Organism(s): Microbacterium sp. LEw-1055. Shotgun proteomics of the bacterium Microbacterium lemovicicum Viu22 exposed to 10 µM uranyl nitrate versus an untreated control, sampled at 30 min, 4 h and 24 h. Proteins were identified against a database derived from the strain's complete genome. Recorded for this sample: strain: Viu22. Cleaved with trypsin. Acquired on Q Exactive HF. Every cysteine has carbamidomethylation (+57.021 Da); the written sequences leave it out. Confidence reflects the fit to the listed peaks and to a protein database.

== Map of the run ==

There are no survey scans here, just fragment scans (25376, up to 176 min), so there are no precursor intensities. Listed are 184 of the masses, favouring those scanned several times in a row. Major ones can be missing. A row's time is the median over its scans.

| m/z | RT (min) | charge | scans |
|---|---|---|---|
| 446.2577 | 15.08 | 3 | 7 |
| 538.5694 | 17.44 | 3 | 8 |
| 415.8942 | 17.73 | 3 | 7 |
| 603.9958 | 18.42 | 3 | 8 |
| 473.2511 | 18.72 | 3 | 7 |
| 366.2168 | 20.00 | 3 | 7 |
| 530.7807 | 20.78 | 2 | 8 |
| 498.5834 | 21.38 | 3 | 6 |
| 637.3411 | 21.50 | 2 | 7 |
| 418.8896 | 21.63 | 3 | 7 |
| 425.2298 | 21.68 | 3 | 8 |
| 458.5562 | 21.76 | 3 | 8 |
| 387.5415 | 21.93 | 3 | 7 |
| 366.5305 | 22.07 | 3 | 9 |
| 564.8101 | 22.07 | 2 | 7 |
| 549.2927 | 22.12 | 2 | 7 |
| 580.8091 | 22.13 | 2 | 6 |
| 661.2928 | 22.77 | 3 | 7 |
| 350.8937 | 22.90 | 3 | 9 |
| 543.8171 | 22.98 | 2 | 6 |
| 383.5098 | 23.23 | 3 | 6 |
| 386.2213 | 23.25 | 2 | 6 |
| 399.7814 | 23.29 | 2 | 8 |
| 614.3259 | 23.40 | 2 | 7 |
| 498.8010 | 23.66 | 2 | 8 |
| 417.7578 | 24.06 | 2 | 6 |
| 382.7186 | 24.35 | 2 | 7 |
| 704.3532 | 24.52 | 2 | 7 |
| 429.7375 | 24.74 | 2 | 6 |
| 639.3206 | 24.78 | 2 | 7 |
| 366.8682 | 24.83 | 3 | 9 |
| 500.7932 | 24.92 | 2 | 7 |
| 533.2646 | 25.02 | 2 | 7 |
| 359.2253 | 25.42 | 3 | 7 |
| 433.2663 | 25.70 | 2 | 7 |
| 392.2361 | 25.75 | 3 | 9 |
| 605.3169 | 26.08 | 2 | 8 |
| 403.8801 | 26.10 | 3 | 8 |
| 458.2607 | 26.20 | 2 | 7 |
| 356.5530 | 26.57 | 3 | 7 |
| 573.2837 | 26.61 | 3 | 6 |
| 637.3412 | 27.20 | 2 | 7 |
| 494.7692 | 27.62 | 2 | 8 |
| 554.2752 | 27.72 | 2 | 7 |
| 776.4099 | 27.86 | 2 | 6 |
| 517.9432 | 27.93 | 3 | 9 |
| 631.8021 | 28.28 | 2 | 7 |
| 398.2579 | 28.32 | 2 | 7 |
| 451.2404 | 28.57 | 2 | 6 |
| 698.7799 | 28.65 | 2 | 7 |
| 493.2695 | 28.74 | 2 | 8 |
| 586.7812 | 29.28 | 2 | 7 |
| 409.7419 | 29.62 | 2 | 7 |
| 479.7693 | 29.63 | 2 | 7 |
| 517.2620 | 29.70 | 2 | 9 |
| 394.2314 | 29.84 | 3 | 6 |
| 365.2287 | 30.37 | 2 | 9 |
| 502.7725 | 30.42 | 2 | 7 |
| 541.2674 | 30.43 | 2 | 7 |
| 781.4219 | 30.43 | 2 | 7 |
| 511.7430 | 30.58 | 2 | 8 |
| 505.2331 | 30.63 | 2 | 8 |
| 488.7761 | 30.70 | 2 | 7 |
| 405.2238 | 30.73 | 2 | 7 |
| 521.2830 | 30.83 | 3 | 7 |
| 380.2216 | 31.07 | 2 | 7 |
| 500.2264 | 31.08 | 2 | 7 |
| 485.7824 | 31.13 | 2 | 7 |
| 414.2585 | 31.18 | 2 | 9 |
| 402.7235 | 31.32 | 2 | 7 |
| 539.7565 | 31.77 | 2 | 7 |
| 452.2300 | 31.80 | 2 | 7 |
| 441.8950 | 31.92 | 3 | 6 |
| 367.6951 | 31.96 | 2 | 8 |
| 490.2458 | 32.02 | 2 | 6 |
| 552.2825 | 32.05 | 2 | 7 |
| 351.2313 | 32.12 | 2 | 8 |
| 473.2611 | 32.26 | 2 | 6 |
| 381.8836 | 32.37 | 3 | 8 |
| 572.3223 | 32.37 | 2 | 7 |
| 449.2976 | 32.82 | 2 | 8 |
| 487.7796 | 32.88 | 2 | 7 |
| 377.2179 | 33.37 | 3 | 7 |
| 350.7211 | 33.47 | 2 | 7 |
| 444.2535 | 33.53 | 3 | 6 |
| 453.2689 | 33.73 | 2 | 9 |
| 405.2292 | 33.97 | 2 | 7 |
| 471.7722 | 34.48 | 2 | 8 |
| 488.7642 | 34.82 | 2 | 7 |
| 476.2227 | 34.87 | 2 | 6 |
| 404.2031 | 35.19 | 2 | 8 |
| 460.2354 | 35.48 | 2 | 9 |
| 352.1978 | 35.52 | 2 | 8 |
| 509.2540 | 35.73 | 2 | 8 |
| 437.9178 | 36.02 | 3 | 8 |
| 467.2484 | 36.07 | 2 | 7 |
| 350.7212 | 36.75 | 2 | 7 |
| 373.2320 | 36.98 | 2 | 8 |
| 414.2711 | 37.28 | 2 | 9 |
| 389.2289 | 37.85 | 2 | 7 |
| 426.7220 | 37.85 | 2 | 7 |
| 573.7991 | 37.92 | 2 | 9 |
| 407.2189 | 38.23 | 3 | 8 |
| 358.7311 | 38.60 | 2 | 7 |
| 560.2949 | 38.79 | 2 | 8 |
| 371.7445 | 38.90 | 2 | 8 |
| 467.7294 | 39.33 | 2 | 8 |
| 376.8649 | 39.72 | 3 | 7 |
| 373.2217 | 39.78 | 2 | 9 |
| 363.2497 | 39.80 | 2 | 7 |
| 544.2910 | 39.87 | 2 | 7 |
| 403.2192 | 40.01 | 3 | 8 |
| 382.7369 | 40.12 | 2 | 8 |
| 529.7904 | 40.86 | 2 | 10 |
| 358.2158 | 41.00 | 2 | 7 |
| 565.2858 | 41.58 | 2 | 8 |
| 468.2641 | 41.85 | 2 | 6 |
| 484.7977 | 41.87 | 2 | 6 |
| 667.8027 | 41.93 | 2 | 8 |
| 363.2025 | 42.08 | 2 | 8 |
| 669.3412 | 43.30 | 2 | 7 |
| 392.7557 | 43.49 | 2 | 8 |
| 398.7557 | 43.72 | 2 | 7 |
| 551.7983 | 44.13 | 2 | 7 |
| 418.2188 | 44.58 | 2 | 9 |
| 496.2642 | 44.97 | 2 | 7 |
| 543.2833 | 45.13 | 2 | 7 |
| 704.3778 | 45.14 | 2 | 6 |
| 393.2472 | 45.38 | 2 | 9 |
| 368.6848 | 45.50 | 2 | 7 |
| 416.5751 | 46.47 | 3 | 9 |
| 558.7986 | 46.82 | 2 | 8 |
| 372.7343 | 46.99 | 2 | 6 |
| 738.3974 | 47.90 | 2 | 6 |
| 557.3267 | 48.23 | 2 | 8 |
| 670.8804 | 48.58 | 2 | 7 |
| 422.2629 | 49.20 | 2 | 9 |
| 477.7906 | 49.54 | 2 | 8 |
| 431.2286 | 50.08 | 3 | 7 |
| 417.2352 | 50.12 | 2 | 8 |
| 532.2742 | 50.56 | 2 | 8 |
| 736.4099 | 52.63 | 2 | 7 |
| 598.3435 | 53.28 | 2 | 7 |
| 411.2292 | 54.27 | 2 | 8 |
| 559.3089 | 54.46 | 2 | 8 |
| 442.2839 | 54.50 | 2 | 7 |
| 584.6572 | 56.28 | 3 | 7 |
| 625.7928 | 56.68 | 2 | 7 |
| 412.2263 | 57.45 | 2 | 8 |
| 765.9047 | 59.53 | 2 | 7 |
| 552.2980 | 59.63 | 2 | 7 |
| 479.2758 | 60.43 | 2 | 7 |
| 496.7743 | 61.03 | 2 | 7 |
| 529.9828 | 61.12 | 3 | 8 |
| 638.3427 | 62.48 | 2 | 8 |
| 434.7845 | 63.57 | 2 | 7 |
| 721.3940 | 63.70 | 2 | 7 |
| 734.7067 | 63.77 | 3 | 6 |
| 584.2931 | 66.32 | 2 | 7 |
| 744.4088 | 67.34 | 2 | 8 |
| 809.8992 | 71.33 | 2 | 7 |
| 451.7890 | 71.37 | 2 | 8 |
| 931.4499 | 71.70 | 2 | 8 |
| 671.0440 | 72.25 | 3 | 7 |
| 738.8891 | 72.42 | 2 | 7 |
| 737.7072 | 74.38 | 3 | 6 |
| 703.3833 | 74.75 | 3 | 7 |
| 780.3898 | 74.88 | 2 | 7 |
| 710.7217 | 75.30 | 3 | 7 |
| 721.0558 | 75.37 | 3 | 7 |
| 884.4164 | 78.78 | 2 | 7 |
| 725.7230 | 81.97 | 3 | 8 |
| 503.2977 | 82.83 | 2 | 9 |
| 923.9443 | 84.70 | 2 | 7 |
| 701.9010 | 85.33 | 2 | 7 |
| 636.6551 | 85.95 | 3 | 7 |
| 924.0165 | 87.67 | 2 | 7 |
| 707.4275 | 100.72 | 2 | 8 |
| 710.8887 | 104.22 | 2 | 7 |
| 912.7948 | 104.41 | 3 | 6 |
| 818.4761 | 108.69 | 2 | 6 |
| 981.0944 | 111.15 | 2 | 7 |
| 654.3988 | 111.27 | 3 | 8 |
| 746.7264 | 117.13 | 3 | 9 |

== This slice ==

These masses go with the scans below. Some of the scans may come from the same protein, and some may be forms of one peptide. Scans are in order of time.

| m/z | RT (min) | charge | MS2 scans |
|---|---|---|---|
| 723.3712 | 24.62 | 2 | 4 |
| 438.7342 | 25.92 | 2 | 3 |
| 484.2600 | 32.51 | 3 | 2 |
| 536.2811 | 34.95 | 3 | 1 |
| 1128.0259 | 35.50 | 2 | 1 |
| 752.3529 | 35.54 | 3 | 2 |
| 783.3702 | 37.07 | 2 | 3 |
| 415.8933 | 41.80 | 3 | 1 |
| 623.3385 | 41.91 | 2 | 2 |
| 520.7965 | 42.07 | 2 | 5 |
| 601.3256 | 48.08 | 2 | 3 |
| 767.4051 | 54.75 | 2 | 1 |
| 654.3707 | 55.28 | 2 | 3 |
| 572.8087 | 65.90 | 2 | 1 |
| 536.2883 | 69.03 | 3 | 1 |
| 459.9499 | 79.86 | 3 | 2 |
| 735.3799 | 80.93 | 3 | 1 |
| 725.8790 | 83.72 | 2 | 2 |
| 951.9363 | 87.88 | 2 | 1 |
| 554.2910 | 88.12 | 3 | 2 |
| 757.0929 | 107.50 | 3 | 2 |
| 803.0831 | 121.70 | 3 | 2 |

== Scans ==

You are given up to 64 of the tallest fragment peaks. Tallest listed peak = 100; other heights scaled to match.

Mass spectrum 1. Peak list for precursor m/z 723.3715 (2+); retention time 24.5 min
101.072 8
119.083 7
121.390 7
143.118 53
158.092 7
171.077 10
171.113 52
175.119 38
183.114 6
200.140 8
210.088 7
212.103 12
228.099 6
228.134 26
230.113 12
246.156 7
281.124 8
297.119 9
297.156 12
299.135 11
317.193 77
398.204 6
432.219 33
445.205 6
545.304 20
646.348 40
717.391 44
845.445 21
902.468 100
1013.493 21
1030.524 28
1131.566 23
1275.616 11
Peak labels: 101.072 (imm. Q), 143.118 (a2), 158.092 (y1-NH3), 171.113 (b2), 175.119 (y1), 200.140 (a3), 212.103 (internal TQ-H2O), 228.134 (b3), 230.113 (internal TQ), 246.156 (y2), 297.156 (b4-H2O), 317.193 (y3), 398.204 (b5-H2O), 432.219 (y4), 545.304 (y5), 646.348 (y6), 717.391 (y7), 845.445 (y8), 902.468 (y9), 1013.493 (y10-NH3), 1030.524 (y10), 1131.566 (y11), 1275.616 (y13)
Rank 1: VAGSTQGQATIDAAR
Reliability: 99%
Could also be: none in contention

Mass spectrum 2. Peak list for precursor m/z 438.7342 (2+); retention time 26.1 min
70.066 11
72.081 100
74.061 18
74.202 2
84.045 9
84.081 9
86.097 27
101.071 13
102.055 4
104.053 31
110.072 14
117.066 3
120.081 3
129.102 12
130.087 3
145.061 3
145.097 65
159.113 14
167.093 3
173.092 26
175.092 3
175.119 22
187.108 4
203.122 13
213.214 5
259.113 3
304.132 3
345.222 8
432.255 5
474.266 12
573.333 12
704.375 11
Peak labels: 72.081 (imm. V), 74.061 (a1), 84.045 (imm. E-H2O), 102.055 (imm. E), 104.053 (imm. M), 145.097 (a2), 173.092 (b2), 175.119 (y1), 304.132 (b3), 345.222 (y3), 474.266 (y4), 573.333 (y5), 704.375 (y6)
Rank 1: TAMVEAVR
Reliability: 99%
Could also be: none in contention

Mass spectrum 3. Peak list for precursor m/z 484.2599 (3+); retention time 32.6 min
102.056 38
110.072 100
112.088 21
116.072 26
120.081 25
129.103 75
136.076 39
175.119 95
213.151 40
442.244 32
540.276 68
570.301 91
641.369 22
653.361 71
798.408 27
Peak labels: 102.056 (imm. E), 112.088 (imm. R-NH3), 136.076 (imm. Y), 175.119 (y1), 442.244 (b4), 540.276 (y4), 570.301 (b5), 653.361 (y5), 798.408 (b7)
Rank 1: VRGEQVEITTYR
Reliability: 90%
Could also be: none in contention

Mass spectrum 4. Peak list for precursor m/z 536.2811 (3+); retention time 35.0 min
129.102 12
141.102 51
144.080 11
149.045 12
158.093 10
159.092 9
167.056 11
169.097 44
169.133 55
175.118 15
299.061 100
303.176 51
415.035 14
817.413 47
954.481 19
Peak labels: 141.102 (a2), 158.093 (y1-NH3), 169.097 (b2), 175.118 (y1), 303.176 (y3), 817.413 (y9), 954.481 (y10)
Rank 1: APVGGSLAHGGVSVDGAR
Reliability: 90%
Could also be: none in contention

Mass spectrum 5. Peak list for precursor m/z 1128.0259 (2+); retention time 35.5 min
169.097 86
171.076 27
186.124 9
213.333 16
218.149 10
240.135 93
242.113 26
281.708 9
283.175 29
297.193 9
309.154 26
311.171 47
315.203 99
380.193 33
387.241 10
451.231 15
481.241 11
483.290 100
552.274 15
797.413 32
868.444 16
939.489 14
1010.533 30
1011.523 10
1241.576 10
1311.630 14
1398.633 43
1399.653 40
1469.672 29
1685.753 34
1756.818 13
Peak labels: 169.097 (internal AP), 171.076 (b2-H2O), 218.149 (y2), 240.135 (internal APA), 242.113 (b3-H2O), 297.193 (y3-H2O), 311.171 (internal APAA), 315.203 (y3), 481.241 (b6-H2O), 483.290 (y5), 552.274 (b7-H2O), 797.413 (y8), 868.444 (y9), 939.489 (y10), 1010.533 (y11), 1311.630 (y14), 1398.633 (y15), 1469.672 (y16), 1685.753 (y18), 1756.818 (y19)
Rank 1: TSAPAAASEASADDAAAGQEPAPAK
Reliability: 99%
Could also be: none in contention

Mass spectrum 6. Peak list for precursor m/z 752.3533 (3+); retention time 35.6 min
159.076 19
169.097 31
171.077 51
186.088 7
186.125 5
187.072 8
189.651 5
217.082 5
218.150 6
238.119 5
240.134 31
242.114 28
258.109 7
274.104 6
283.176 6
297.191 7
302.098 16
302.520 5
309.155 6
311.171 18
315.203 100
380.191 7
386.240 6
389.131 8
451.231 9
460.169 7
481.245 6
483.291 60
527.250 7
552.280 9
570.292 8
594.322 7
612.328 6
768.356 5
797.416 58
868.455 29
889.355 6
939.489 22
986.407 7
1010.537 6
The same neutral mass as scan 5, at another charge and at about the same time. The peaks in common include scan 5's y2, y3, y5, y8, y9, y10 and y11.
Peak labels: 159.076 (internal SA), 169.097 (internal AP), 171.077 (b2-H2O), 186.088 (internal GQ), 187.072 (internal AD), 217.082 (internal SE), 218.150 (y2), 240.134 (internal APA), 242.114 (b3-H2O), 258.109 (internal QE), 274.104 (internal SAD), 297.191 (y3-H2O), 302.098 (internal ADD), 311.171 (internal APAA), 315.203 (y3), 386.240 (y4), 389.131 (internal SADD), 481.245 (b6-H2O), 483.291 (y5), 527.250 (internal PAAASE), 552.280 (b7-H2O), 570.292 (b7), 594.322 (y6-H2O), 768.356 (b9-H2O), 797.416 (y8), 868.455 (y9), 939.489 (y10), 1010.537 (y11)
Rank 1: TSAPAAASEASADDAAAGQEPAPAK
Reliability: 90%
Could also be: none in contention

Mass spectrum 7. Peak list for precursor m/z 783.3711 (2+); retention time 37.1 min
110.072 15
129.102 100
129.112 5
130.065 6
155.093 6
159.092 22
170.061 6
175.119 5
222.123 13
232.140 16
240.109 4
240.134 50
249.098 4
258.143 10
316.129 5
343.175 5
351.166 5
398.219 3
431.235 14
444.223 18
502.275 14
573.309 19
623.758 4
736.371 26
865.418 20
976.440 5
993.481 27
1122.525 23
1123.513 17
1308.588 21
Peak labels: 129.112 (imm. R), 159.092 (imm. W), 175.119 (y1), 232.140 (y2), 240.134 (b2-H2O), 258.143 (b2), 316.129 (internal WE), 343.175 (y3-NH3), 431.235 (y4), 444.223 (b3), 502.275 (y5), 573.309 (y6), 736.371 (y7), 865.418 (y8), 976.440 (y9-NH3), 993.481 (y9), 1122.525 (y10), 1308.588 (y11)
Rank 1: EKWEQEYAAAQGR
Reliability: 99%
Could also be: none in contention

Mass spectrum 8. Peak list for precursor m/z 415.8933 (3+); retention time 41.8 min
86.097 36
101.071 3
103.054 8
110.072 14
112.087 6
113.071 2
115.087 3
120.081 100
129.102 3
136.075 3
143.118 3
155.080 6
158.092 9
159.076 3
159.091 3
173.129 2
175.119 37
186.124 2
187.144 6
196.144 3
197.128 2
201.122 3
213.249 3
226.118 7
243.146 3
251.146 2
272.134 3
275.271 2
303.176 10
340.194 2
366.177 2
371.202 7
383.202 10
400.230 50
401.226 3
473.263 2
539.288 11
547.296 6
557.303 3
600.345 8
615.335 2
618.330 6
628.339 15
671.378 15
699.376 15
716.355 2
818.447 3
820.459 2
Peak labels: 112.087 (imm. R-NH3), 120.081 (imm. F), 155.080 (internal PG), 158.092 (y1-NH3), 159.076 (internal SA), 175.119 (y1), 226.118 (internal PGA), 272.134 (b2), 303.176 (y3), 371.202 (b3), 383.202 (y4-NH3), 400.230 (y4), 539.288 (b5-H2O), 547.296 (y5), 557.303 (b5), 600.345 (a6), 618.330 (y6), 628.339 (b6), 671.378 (a7), 699.376 (b7)
Rank 1: RDVVSAAFPGAR
Reliability: 99%
Could also be: none in contention

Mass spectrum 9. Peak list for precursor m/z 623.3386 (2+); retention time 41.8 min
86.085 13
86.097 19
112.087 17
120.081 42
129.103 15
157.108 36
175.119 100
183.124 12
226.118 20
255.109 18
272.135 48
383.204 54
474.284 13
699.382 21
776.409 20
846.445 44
Same neutral mass as scan 8, at another charge and at about the same time. The peaks in common include that scan's b2, b7 and y1.
Peak labels: 112.087 (imm. R-NH3), 120.081 (imm. F), 157.108 (y1-H2O), 175.119 (y1), 226.118 (internal PGA), 255.109 (b2-NH3), 272.135 (b2), 383.204 (y4-NH3), 699.382 (b7), 776.409 (y8), 846.445 (b8)
Rank 1: RDVVSAAFPGAR
Reliability: 90%
Could also be: none in contention

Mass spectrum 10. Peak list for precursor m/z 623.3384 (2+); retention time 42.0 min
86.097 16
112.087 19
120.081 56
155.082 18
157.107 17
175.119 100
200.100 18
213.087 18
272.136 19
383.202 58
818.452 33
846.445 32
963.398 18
Same precursor as scan 9 and at about the same time. The peaks in common include that scan's b2, b8 and y1.
Peak labels: 112.087 (imm. R-NH3), 120.081 (imm. F), 155.082 (internal PG), 157.107 (y1-H2O), 175.119 (y1), 272.136 (b2), 383.202 (y4-NH3), 818.452 (a8), 846.445 (b8)
Rank 1: RDVVSAAFPGAR
Reliability: 90%
Could also be: none in contention

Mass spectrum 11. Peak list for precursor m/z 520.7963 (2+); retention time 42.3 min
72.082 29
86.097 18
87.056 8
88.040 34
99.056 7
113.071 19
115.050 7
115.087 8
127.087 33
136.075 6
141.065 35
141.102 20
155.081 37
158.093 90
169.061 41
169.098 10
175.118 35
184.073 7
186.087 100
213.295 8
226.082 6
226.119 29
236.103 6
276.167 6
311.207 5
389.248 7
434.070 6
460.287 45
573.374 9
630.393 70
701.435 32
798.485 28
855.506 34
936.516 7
Peak labels: 86.097 (imm. L/I), 87.056 (a1), 127.087 (internal GP-CO), 141.102 (internal PA-CO), 155.081 (internal GP), 158.093 (a2), 169.061 (b2-NH3), 169.098 (internal PA), 175.118 (y1), 186.087 (b2), 226.082 (b3-NH3), 226.119 (internal AGP), 276.167 (y2), 389.248 (y3), 460.287 (y4), 573.374 (y5), 630.393 (y6), 701.435 (y7), 798.485 (y8), 855.506 (y9)
Rank 1: NAGPAGIALTR
Reliability: 99%
Could also be: none in contention

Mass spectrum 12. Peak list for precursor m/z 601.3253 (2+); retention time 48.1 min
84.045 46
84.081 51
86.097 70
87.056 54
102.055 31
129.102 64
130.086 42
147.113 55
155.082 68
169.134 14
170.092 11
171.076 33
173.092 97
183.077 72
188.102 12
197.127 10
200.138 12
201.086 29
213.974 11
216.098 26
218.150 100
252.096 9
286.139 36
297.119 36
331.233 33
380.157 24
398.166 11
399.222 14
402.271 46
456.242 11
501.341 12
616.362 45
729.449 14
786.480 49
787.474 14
Peak labels: 84.045 (imm. E-H2O), 84.081 (imm. K-NH3), 86.097 (imm. L/I), 87.056 (imm. N), 102.055 (a1), 129.102 (y1-H2O), 130.086 (y1-NH3), 147.113 (y1), 173.092 (a2), 183.077 (b2-H2O), 188.102 (internal NT-CO), 200.138 (y2-H2O), 201.086 (b2), 216.098 (internal NT), 218.150 (y2), 286.139 (internal GLD), 297.119 (b3-H2O), 331.233 (y3), 398.166 (b4-H2O), 399.222 (internal LDVA), 402.271 (y4), 501.341 (y5), 616.362 (y6), 729.449 (y7), 786.480 (y8)
Rank 1: EANTGLDVAIAK
Reliability: 99%
Could also be: none in contention

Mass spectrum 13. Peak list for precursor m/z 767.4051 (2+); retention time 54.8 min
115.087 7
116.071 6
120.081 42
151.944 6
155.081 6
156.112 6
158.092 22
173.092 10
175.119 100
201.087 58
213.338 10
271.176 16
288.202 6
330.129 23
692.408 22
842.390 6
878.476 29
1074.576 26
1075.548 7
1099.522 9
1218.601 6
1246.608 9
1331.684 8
Peak labels: 120.081 (imm. F), 158.092 (y1-NH3), 173.092 (a2), 175.119 (y1), 201.087 (b2), 271.176 (y2-NH3), 288.202 (y2), 330.129 (b3), 692.408 (y6), 842.390 (b8), 878.476 (y8), 1074.576 (y10-NH3), 1099.522 (b11), 1246.608 (b12)
Rank 1: AEELGRGESVAFLR
Reliability: 99%
Could also be: none in contention
Source protein: UDP-glucose 6-dehydrogenase (DC432_05145, A0A2T7WQZ0, Microbacterium testaceum)

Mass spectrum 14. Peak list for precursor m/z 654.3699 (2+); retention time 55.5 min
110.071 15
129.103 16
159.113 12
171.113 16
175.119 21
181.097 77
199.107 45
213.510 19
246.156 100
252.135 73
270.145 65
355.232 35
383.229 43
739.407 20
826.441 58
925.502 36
Peak labels: 171.113 (a2), 175.119 (y1), 181.097 (b2-H2O), 199.107 (b2), 246.156 (y2), 252.135 (b3-H2O), 270.145 (b3), 355.232 (a4), 383.229 (b4), 739.407 (y7), 826.441 (y8), 925.502 (y9)
Rank 1: PTAIVSPLPADAR
Reliability: 99%
Could also be: none in contention

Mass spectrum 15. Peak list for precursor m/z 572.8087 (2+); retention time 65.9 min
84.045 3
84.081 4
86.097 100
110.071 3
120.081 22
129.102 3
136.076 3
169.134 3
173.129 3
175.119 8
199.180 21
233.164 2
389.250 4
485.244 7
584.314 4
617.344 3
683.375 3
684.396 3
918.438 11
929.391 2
Peak labels: 86.097 (imm. L/I), 175.119 (y1), 199.180 (a2), 389.250 (y3), 918.438 (y8)
Rank 1: IIGNGWDLTR
Reliability: 80%
Could also be: LIGNGWDLTR (10%)
Source protein: Threonine--tRNA ligase (thrS, A0A147F646, Microbacterium testaceum)

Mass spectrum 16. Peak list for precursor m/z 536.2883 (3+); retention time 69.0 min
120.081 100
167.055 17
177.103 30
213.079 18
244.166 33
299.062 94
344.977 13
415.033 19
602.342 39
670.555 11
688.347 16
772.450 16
Peak labels: 120.081 (imm. F), 244.166 (y2), 602.342 (b6), 688.347 (y7), 772.450 (b8)
Rank 1: RFLGAGIGFGGGCLPK
Reliability: 90%
Could also be: none in contention
Source protein: UDP-glucose 6-dehydrogenase (DC432_05145, A0A2T7WQZ0, Microbacterium testaceum)

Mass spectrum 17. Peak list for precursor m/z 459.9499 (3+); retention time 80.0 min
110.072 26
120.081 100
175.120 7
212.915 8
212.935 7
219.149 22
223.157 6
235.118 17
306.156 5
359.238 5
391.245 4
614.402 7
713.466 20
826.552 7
Peak labels: 110.072 (imm. H), 120.081 (imm. F), 175.120 (y1), 219.149 (a2), 235.118 (internal PH), 306.156 (internal APH), 359.238 (y3), 614.402 (y6), 713.466 (y7), 826.552 (y8)
Rank 1: FVAPHIVAALALR
Reliability: 90%
Could also be: none in contention

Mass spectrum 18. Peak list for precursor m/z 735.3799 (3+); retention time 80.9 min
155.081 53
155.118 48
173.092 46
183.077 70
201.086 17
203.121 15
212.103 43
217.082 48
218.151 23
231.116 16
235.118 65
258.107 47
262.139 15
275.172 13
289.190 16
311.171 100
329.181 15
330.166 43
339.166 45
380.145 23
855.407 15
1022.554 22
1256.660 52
Peak labels: 173.092 (a2), 183.077 (b2-H2O), 201.086 (b2), 218.151 (y2), 258.107 (b3), 289.190 (y3), 330.166 (internal SEI), 339.166 (b4-H2O), 380.145 (internal YSE), 1022.554 (y10), 1256.660 (y12)
Rank 1: EAGVYSEIVPHTFTAAEIAAK
Reliability: 90%
Could also be: none in contention

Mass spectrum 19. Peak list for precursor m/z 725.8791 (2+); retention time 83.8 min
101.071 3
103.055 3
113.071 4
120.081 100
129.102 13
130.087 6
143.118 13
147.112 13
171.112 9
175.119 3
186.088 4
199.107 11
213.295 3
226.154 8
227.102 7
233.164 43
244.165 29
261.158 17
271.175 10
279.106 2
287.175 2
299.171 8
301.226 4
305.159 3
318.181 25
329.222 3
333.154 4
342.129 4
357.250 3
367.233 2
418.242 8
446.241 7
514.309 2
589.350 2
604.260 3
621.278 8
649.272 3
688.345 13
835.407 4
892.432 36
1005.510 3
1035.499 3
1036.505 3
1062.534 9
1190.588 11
Relative to scan 16, this peptide measures about 156.10 Da lighter. The peaks in common include that scan's y2 and y7. Shifted by that mass: that scan's b6 to 446.241 (b5 here).
Peak labels: 120.081 (imm. F), 129.102 (y1-H2O), 130.087 (y1-NH3), 143.118 (internal LG-CO), 147.112 (y1), 171.112 (internal LG), 186.088 (internal GAG), 226.154 (y2-H2O), 233.164 (a2), 244.165 (y2), 261.158 (b2), 299.171 (internal LGAG), 318.181 (b3), 357.250 (y3), 418.242 (a5), 446.241 (b5), 688.345 (y7), 835.407 (y8), 892.432 (y9), 1005.510 (y10), 1062.534 (y11), 1190.588 (y13)
Rank 1: FLGAGIGFGGGCLPK
Reliability: 99%
Could also be: none in contention
Source protein: UDP-glucose 6-dehydrogenase (DC432_05145, A0A2T7WQZ0, Microbacterium testaceum)

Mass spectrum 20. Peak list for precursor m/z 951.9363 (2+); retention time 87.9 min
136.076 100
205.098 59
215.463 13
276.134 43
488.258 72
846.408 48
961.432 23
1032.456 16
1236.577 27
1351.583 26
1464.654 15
Peak labels: 136.076 (imm. Y), 205.098 (b2), 276.134 (b3), 488.258 (y6), 846.408 (y10), 961.432 (y11), 1032.456 (y12), 1236.577 (y14), 1351.583 (y15), 1464.654 (y16)
Rank 1: FGAYLDGFADAATDAGGAGR
Reliability: 90%
Could also be: none in contention

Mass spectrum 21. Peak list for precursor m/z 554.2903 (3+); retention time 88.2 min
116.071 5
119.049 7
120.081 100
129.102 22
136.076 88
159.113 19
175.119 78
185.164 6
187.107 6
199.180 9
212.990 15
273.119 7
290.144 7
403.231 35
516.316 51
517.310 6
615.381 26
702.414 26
Peak labels: 120.081 (imm. F), 136.076 (imm. Y), 159.113 (internal SV-CO), 175.119 (y1), 187.107 (internal SV), 273.119 (y2-NH3), 290.144 (y2), 403.231 (y3), 516.316 (y4), 615.381 (y5), 702.414 (y6)
Rank 1: IDKEYYFSVLLDR
Reliability: 99%
Could also be: none in contention

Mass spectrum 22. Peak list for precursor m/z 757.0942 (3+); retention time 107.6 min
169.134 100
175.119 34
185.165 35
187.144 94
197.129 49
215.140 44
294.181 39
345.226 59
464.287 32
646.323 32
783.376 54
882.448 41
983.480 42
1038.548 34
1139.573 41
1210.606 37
Peak labels: 169.134 (internal VP-CO), 175.119 (y1), 185.165 (a2), 197.129 (internal VP), 294.181 (internal VPP), 345.226 (y3), 464.287 (internal PPVVA), 646.323 (y6), 783.376 (y7), 882.448 (y8), 983.480 (y9), 1139.573 (y11), 1210.606 (y12)
Rank 1: LVPPVVAALQAAGVTVHADDAVR
Reliability: 90%
Could also be: none in contention

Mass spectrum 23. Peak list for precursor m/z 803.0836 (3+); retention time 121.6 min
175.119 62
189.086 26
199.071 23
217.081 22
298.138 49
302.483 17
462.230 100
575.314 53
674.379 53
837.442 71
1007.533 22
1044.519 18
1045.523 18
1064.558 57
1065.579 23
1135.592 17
Peak labels: 175.119 (y1), 189.086 (a2), 199.071 (b2-H2O), 217.081 (b2), 298.138 (b3-H2O), 462.230 (y4), 575.314 (y5), 674.379 (y6), 837.442 (y7), 1007.533 (y9), 1044.519 (b10), 1045.523 (b10 isotope), 1064.558 (y10), 1135.592 (y11)
Rank 1: DTVAEEATKVVEAGGLYVLGTER
Reliability: 90%
Could also be: none in contention

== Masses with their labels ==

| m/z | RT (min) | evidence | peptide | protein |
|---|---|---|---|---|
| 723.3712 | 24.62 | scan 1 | VAGSTQGQATIDAAR | - |
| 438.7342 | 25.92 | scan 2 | TAMVEAVR | - |
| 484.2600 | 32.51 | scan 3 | VRGEQVEITTYR | - |
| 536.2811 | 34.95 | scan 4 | APVGGSLAHGGVSVDGAR | - |
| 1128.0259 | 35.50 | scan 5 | TSAPAAASEASADDAAAGQEPAPAK | - |
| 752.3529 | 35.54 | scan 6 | TSAPAAASEASADDAAAGQEPAPAK | - |
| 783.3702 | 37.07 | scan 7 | EKWEQEYAAAQGR | - |
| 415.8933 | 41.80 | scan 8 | RDVVSAAFPGAR | - |
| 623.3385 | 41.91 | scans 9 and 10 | RDVVSAAFPGAR | - |
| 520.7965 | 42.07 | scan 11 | NAGPAGIALTR | - |
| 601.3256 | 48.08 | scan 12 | EANTGLDVAIAK | - |
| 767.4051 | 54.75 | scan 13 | AEELGRGESVAFLR | UDP-glucose 6-dehydrogenase (A0A2T7WQZ0) |
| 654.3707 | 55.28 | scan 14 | PTAIVSPLPADAR | - |
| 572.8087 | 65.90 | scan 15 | IIGNGWDLTR (I or L uncertain) | thrS |
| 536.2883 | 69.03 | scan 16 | RFLGAGIGFGGGCLPK | UDP-glucose 6-dehydrogenase (A0A2T7WQZ0) |
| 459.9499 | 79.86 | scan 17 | FVAPHIVAALALR | - |
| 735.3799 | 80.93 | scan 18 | EAGVYSEIVPHTFTAAEIAAK | - |
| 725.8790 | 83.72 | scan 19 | FLGAGIGFGGGCLPK | UDP-glucose 6-dehydrogenase (A0A2T7WQZ0) |
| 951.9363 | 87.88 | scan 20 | FGAYLDGFADAATDAGGAGR | - |
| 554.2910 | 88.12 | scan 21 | IDKEYYFSVLLDR | - |
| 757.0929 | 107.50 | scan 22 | LVPPVVAALQAAGVTVHADDAVR | - |
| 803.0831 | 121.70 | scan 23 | DTVAEEATKVVEAGGLYVLGTER | - |

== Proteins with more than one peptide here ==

- Scans 13, 16 and 19: 3 peptides of UDP-glucose 6-dehydrogenase (DC432_05145, A0A2T7WQZ0, Microbacterium testaceum). These scans cover residues 255-270 and 279-292 of its 441 residues.